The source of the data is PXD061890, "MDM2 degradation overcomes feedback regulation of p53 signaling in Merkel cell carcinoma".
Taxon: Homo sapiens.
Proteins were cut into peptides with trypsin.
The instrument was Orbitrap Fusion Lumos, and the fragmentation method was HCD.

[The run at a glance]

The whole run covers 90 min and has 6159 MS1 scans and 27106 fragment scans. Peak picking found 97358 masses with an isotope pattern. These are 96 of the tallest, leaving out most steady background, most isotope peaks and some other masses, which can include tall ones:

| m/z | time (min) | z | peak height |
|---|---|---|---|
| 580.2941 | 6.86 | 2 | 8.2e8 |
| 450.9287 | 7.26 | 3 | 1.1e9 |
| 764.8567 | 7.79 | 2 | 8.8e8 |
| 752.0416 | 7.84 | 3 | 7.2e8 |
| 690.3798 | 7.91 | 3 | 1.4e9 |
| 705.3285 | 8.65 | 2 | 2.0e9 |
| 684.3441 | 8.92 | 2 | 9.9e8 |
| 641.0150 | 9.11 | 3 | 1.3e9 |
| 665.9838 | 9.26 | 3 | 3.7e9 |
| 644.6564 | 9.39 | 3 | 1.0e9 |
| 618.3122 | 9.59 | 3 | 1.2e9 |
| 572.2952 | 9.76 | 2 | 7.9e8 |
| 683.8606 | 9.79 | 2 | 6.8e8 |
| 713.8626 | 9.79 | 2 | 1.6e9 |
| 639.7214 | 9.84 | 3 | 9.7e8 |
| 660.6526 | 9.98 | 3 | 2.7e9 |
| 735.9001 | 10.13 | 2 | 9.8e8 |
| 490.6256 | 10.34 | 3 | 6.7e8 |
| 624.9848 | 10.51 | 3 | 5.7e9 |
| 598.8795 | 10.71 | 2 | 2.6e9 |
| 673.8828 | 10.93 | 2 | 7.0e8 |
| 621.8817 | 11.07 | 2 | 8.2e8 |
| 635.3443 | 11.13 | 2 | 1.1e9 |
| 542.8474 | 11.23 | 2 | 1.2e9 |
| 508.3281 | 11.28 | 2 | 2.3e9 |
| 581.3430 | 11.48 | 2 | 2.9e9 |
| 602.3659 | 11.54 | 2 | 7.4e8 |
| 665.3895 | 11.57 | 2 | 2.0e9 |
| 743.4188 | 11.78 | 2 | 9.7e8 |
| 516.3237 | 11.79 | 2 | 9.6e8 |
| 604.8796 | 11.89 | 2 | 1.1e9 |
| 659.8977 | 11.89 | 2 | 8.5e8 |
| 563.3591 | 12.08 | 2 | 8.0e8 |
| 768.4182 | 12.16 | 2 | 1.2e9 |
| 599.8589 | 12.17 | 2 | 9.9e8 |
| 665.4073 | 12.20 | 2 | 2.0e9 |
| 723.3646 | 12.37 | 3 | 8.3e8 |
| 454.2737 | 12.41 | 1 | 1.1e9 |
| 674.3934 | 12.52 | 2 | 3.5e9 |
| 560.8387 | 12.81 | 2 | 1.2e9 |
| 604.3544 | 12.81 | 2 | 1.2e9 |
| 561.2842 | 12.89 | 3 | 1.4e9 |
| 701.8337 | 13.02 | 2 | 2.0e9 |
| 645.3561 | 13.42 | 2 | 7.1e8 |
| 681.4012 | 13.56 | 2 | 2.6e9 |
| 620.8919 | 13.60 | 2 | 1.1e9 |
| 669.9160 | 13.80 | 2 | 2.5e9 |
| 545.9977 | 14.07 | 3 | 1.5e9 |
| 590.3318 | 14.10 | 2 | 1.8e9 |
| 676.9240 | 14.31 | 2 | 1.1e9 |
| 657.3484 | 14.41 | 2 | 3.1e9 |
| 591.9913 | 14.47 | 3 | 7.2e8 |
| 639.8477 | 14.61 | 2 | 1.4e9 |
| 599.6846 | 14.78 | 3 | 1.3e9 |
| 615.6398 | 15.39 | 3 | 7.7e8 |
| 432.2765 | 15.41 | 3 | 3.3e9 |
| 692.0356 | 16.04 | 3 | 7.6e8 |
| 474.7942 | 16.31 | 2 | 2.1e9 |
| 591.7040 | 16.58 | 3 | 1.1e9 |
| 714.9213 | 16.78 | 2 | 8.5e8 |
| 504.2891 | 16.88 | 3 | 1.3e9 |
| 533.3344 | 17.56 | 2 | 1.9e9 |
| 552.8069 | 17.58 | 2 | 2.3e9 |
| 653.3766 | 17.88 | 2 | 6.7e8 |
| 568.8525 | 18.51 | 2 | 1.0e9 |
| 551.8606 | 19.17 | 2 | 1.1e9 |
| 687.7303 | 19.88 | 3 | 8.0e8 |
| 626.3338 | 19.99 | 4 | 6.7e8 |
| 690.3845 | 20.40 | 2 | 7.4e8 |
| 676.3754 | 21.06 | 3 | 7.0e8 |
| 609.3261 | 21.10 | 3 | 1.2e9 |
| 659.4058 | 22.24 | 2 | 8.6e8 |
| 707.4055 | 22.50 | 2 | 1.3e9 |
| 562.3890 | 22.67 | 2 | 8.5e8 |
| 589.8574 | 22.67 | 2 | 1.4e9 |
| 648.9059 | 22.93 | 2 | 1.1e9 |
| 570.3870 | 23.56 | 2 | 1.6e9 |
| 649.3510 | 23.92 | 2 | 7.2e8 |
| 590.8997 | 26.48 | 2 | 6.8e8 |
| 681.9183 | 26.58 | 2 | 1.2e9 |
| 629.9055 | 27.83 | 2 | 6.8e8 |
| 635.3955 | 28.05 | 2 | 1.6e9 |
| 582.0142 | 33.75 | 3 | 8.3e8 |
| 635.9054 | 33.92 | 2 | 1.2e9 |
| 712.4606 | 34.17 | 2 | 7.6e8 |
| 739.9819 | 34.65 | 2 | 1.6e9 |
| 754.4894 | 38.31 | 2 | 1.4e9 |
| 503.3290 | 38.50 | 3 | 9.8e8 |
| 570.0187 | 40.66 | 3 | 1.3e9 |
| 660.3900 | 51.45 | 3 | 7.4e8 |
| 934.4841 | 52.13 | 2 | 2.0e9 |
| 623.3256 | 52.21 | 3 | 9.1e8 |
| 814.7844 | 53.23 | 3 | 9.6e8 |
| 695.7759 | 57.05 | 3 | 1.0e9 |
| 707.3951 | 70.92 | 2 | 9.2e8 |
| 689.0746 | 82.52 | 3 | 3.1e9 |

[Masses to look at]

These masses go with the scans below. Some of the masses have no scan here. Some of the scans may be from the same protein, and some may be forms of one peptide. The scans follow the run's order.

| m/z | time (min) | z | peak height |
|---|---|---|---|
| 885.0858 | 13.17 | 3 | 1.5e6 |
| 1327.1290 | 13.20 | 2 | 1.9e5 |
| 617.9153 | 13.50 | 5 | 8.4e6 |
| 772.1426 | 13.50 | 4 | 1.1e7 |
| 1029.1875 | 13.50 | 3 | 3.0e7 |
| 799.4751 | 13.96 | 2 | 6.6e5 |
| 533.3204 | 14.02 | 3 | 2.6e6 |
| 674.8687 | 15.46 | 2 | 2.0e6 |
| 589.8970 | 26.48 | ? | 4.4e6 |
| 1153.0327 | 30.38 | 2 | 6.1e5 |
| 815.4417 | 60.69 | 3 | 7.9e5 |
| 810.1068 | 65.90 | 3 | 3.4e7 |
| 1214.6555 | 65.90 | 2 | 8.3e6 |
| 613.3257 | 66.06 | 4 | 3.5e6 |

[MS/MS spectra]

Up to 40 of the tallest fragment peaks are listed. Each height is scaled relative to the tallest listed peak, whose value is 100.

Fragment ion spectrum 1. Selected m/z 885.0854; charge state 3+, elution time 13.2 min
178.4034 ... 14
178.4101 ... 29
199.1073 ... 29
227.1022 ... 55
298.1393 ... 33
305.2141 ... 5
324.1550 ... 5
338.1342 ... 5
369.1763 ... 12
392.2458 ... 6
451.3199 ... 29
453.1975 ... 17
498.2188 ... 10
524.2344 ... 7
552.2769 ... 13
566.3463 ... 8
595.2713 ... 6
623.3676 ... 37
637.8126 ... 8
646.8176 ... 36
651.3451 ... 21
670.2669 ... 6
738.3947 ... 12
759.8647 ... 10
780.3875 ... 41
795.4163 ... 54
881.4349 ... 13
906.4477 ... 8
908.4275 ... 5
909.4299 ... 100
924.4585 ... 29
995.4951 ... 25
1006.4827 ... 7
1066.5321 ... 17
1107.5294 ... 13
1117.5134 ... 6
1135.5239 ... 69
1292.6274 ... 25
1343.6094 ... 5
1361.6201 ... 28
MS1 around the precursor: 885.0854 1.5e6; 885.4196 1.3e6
Peptide call: [TMTpro]-SC[Carbamidomethyl]VEEPEPEPEAAEGDGDK[TMTpro]
Probability: 0.99
Source protein: Hepatoma-derived growth factor (HDGF, P51858)
Fragment annotation: 199.1073 -> int EP-CO; 227.1022 -> int EP; 298.1393 -> int PEA; 305.2141 -> tag ion; 324.1550 -> int PEP; 369.1763 -> int PEAA; 392.2458 -> b1; 451.3199 -> y1; 453.1975 -> int EPEP; 498.2188 -> int PEAAE; 524.2344 -> int PEPEA; 552.2769 -> b2; 566.3463 -> y2; 595.2713 -> int PEPEAA; 623.3676 -> y3; 637.8126 -> y10-H2O++; 646.8176 -> y10++; 651.3451 -> b3; 738.3947 -> y4; 759.8647 -> y12++; 780.3875 -> b4; 795.4163 -> y5; 881.4349 -> a5; 906.4477 -> y6-H2O; 909.4299 -> b5; 924.4585 -> y6; 995.4951 -> y7; 1006.4827 -> b6; 1066.5321 -> y8; 1107.5294 -> a7; 1117.5134 -> b7-H2O; 1135.5239 -> b7; 1292.6274 -> y10; 1343.6094 -> b9-H2O; 1361.6201 -> b9

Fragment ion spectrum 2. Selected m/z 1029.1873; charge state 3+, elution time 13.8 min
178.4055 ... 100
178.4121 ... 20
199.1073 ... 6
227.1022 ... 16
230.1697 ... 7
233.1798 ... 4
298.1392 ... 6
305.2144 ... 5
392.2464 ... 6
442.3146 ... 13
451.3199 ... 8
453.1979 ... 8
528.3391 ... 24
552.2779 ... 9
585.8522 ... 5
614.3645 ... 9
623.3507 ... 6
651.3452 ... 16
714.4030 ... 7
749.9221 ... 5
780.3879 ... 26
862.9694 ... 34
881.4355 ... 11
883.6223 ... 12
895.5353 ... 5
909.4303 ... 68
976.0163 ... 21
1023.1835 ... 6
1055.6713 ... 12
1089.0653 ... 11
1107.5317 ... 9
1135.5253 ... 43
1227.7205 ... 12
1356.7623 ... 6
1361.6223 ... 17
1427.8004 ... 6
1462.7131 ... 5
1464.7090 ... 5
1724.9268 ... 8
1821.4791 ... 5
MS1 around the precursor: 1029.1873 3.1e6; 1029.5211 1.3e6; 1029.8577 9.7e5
Compared with scan 1, this peptide measures about 432.31 Da heavier. Recurring here: that scan's b1, b2, b3, b4, b5, b7, b9 and y1. Moved by the same mass: that scan's y3 to 1055.6713 (y4 here), y5 to 1227.7205 (y6 here), y6 to 1356.7623 (y7 here), y7 to 1427.8004 (y8 here), y10 to 1724.9268 (y11 here).
Peptide call: [TMTpro]-SC[Carbamidomethyl]VEEPEPEPEAAEGDGDK[TMTpro]K[TMTpro]
Probability: 0.99
Source protein: Hepatoma-derived growth factor (HDGF, P51858)
Fragment annotation: 199.1073 -> int EP-CO; 227.1022 -> int EP; 298.1392 -> int PEA; 305.2144 -> tag ion; 392.2464 -> b1; 442.3146 -> y2++; 451.3199 -> y1; 453.1979 -> int EPEP; 528.3391 -> y4++; 552.2779 -> b2; 585.8522 -> y5++; 614.3645 -> y6++; 623.3507 -> a3; 651.3452 -> b3; 714.4030 -> y8++; 749.9221 -> y9++; 780.3879 -> b4; 862.9694 -> y11++; 881.4355 -> a5; 883.6223 -> y2; 909.4303 -> b5; 976.0163 -> y13++; 1023.1835 -> parent-H2O+++; 1055.6713 -> y4; 1089.0653 -> y15++; 1107.5317 -> a7; 1135.5253 -> b7; 1227.7205 -> y6; 1356.7623 -> y7; 1361.6223 -> b9; 1427.8004 -> y8; 1724.9268 -> y11

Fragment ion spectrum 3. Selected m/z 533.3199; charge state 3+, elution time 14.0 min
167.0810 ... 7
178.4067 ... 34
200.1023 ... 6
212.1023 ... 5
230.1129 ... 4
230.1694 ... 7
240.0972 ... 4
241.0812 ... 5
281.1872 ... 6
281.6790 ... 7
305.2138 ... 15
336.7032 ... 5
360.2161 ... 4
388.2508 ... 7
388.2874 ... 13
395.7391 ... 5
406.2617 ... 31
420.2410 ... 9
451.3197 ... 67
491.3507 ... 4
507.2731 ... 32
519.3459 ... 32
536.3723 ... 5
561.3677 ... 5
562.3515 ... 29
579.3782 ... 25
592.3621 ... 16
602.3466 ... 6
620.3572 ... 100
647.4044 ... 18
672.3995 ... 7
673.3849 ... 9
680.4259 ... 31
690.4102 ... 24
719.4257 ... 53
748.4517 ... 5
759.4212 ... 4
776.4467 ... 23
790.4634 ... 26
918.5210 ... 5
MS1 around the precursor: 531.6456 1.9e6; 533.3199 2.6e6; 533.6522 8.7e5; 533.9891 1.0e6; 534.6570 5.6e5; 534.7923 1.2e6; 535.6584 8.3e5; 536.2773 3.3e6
Peptide call: [TMTpro]-DSIVAQTQK[TMTpro]
Probability: 0.99
Source protein: Protein PRR14L (PRR14L, Q5THK1)
Fragment annotation: 200.1023 -> int AQ; 212.1023 -> int QT-H2O; 230.1129 -> int QT; 281.6790 -> y2-NH3++; 305.2138 -> tag ion; 395.7391 -> y4-H2O++; 420.2410 -> b1; 451.3197 -> y1; 507.2731 -> b2; 561.3677 -> y2-H2O; 562.3515 -> y2-NH3; 579.3782 -> y2; 592.3621 -> a3; 602.3466 -> b3-H2O; 620.3572 -> b3; 680.4259 -> y3; 719.4257 -> b4; 790.4634 -> b5; 918.5210 -> b6

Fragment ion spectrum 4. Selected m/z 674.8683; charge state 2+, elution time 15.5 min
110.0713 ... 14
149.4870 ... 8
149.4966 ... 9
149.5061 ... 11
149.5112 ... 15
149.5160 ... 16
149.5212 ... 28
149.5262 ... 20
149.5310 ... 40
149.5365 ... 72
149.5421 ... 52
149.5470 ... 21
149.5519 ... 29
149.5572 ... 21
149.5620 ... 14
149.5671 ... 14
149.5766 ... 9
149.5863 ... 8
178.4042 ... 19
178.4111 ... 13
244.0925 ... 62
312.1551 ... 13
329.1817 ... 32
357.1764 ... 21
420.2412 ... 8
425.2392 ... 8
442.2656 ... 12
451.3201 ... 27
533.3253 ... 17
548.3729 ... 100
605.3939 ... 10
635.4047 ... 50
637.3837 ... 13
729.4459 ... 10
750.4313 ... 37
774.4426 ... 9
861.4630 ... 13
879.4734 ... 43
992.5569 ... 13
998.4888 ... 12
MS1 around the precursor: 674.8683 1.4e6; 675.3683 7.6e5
Peptide call: AGDLLEDSPK[TMTpro]
Probability: 0.99
Source protein: Hepatoma-derived growth factor (HDGF, P51858)
Fragment annotation: 244.0925 -> b3; 329.1817 -> a4; 357.1764 -> b4; 451.3201 -> y1; 548.3729 -> y2; 635.4047 -> y3; 750.4313 -> y4; 861.4630 -> y5-H2O; 879.4734 -> y5; 992.5569 -> y6

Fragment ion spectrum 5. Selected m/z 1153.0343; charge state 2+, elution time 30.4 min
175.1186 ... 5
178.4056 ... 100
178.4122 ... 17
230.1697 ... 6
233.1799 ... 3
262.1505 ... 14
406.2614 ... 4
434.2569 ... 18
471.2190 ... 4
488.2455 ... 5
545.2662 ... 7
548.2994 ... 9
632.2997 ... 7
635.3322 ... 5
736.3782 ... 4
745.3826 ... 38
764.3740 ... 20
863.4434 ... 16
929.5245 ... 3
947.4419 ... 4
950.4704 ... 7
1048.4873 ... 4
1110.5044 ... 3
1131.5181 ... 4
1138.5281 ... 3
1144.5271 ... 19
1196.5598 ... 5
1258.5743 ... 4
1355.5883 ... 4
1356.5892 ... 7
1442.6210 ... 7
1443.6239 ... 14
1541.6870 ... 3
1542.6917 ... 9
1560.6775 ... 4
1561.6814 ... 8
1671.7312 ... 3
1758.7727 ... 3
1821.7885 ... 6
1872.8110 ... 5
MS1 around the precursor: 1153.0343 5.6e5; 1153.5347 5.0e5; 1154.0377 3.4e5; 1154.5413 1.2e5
Peptide call: [TMTpro]-ENSEVSC[Carbamidomethyl]FTSDLSGPESR
Probability: 0.99
Source protein: Protein PRR14L (PRR14L, Q5THK1)
Fragment annotation: 175.1186 -> y1; 262.1505 -> y2; 406.2614 -> a1; 434.2569 -> b1; 471.2190 -> y4-NH3; 488.2455 -> y4; 545.2662 -> y5; 548.2994 -> b2; 632.2997 -> y6; 635.3322 -> b3; 736.3782 -> a4; 745.3826 -> y7; 764.3740 -> b4; 863.4434 -> b5; 947.4419 -> y9; 950.4704 -> b6; 1048.4873 -> y10; 1110.5044 -> b7; 1144.5271 -> parent-NH3++; 1355.5883 -> y12; 1442.6210 -> y13; 1541.6870 -> y14; 1560.6775 -> b11; 1561.6814 -> b11 isotope

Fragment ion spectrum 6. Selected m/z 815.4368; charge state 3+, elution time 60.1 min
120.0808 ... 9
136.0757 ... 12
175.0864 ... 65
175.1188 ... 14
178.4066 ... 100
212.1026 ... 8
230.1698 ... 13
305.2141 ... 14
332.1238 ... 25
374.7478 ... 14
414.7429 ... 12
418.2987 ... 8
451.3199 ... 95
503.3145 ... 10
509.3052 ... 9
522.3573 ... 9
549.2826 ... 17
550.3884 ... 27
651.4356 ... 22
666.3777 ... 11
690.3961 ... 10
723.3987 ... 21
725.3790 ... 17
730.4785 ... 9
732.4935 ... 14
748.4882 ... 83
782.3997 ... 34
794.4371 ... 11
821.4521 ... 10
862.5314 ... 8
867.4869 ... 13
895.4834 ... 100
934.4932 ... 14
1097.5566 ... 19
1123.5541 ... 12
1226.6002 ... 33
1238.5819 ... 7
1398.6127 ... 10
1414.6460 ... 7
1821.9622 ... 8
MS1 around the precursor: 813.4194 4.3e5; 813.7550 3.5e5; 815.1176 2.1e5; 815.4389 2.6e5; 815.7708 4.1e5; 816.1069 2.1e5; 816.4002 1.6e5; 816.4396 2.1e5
Peptide call: [TMTpro]-GFSEGLW[Oxidation]EIENNPTVK[TMTpro]
Probability: 0.90
Source protein: Hepatoma-derived growth factor (HDGF, P51858)
Fragment annotation: 120.0808 -> imm. F; 212.1026 -> int NP; 305.2141 -> tag ion; 332.1238 -> int W[Oxidation]E; 374.7478 -> y4++; 451.3199 -> y1; 509.3052 -> b2; 550.3884 -> y2; 651.4356 -> y3; 725.3790 -> b4; 730.4785 -> y4-H2O; 748.4882 -> y4; 782.3997 -> b5; 862.5314 -> y5; 867.4869 -> a6; 895.4834 -> b6; 1097.5566 -> b7; 1226.6002 -> b8

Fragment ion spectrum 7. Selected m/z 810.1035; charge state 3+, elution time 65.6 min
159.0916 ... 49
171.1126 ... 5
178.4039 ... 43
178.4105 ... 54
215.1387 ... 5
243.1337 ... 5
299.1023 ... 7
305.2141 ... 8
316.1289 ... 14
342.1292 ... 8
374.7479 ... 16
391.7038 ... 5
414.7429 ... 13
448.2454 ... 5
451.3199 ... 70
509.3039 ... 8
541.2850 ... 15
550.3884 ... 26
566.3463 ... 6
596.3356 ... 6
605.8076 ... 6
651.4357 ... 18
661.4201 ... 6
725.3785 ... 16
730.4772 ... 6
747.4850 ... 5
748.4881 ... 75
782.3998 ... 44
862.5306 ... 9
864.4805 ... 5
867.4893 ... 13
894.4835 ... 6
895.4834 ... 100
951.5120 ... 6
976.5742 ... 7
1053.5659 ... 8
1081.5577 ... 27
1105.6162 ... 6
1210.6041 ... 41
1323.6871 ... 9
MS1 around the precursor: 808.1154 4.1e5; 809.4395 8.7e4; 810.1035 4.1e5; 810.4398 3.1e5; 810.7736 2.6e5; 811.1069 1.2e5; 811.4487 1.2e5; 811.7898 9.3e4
Relative to scan 6, the neutral mass is about 16.00 Da lighter. Recurring here: scan 6's b5, b6, y1, y2, y3, y4, y4++ and y5. Moved by the same mass: scan 6's b7 to 1081.5577, b8 to 1210.6041.
Peptide call: [TMTpro]-GFSEGLWEIENNPTVK[TMTpro]
Probability: 0.99
Source protein: Hepatoma-derived growth factor (HDGF, P51858)
Fragment annotation: 159.0916 -> imm. W; 171.1126 -> int GL; 215.1387 -> int EI-CO; 243.1337 -> int EI; 305.2141 -> tag ion; 316.1289 -> int WE; 374.7479 -> y4++; 451.3199 -> y1; 509.3039 -> b2; 550.3884 -> y2; 596.3356 -> b3; 651.4357 -> y3; 725.3785 -> b4; 730.4772 -> y4-H2O; 748.4881 -> y4; 782.3998 -> b5; 862.5306 -> y5; 867.4893 -> a6; 895.4834 -> b6; 976.5742 -> y6; 1053.5659 -> a7; 1081.5577 -> b7; 1105.6162 -> y7; 1210.6041 -> b8; 1323.6871 -> b9

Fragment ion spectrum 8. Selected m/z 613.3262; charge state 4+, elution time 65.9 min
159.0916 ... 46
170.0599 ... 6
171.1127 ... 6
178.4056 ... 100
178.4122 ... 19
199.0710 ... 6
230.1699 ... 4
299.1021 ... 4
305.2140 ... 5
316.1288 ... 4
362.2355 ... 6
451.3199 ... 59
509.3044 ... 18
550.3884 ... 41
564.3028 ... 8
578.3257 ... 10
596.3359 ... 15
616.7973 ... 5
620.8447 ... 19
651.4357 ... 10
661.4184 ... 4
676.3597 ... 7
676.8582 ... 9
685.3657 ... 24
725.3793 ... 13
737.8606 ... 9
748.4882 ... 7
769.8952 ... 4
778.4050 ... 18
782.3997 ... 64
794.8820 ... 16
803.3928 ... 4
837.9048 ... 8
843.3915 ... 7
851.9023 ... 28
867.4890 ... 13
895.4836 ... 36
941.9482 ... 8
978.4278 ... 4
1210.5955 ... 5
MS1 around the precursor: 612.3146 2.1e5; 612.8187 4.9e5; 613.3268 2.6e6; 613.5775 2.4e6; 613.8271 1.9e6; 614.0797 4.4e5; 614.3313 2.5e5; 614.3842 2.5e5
Against scan 7, this peptide measures about 21.99 Da heavier. Shared peaks include that scan's b4, b5, b6, b8, y1, y2, y3 and y4.
Peptide call: [TMTpro]-GFSEGLWEIENNPTVK[TMTpro] and a sodium ion in place of a proton (+21.982 Da), position not fixed by the fragments
Probability: 0.90
Source protein: Hepatoma-derived growth factor (HDGF, P51858)
Fragment annotation: 159.0916 -> imm. W; 171.1127 -> int GL; 305.2140 -> tag ion; 316.1288 -> int WE; 362.2355 -> b1; 451.3199 -> y1; 509.3044 -> b2; 550.3884 -> y2; 564.3028 -> y7++; 578.3257 -> b3-H2O; 596.3359 -> b3; 620.8447 -> y8++; 651.4357 -> y3; 676.3597 -> y9-H2O++; 676.8582 -> y9-NH3++; 685.3657 -> y9++; 725.3793 -> b4; 748.4882 -> y4; 769.8952 -> y10-NH3++; 778.4050 -> y10++; 782.3997 -> b5; 867.4890 -> a6; 895.4836 -> b6; 1210.5955 -> b8

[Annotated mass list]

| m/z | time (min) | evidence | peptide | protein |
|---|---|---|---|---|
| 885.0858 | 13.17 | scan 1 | [TMTpro]-SC[Carbamidomethyl]VEEPEPEPEAAEGDGDK[TMTpro] | HDGF |
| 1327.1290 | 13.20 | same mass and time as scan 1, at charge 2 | [TMTpro]-SC[Carbamidomethyl]VEEPEPEPEAAEGDGDK[TMTpro] | HDGF |
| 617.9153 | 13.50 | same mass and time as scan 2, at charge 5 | [TMTpro]-SC[Carbamidomethyl]VEEPEPEPEAAEGDGDK[TMTpro]K[TMTpro] | HDGF |
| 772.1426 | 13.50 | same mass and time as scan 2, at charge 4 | [TMTpro]-SC[Carbamidomethyl]VEEPEPEPEAAEGDGDK[TMTpro]K[TMTpro] | HDGF |
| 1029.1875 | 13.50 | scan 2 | [TMTpro]-SC[Carbamidomethyl]VEEPEPEPEAAEGDGDK[TMTpro]K[TMTpro] | HDGF |
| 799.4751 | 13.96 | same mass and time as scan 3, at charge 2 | [TMTpro]-DSIVAQTQK[TMTpro] | PRR14L |
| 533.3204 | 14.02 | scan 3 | [TMTpro]-DSIVAQTQK[TMTpro] | PRR14L |
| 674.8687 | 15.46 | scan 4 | AGDLLEDSPK[TMTpro] | HDGF |
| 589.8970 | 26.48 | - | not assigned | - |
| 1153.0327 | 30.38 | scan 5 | [TMTpro]-ENSEVSC[Carbamidomethyl]FTSDLSGPESR | PRR14L |
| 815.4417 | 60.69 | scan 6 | [TMTpro]-GFSEGLW[Oxidation]EIENNPTVK[TMTpro] | HDGF |
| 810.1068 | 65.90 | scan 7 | [TMTpro]-GFSEGLWEIENNPTVK[TMTpro] | HDGF |
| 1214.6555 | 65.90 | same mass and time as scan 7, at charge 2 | [TMTpro]-GFSEGLWEIENNPTVK[TMTpro] | HDGF |
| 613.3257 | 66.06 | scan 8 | [TMTpro]-GFSEGLWEIENNPTVK[TMTpro], carrying a sodium ion in place of a proton (+21.982 Da) at an undetermined site | HDGF |

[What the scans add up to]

- Scans 1, 2, 4, 6, 7 and 8: 4 peptides of Hepatoma-derived growth factor (HDGF, P51858). These scans cover residues 81-96, 107-126 and 158-167 of its 240 residues.
- Scans 3 and 5: 2 peptides of Protein PRR14L (PRR14L, Q5THK1). These scans cover residues 338-355 and 1455-1463 of its 2151 residues.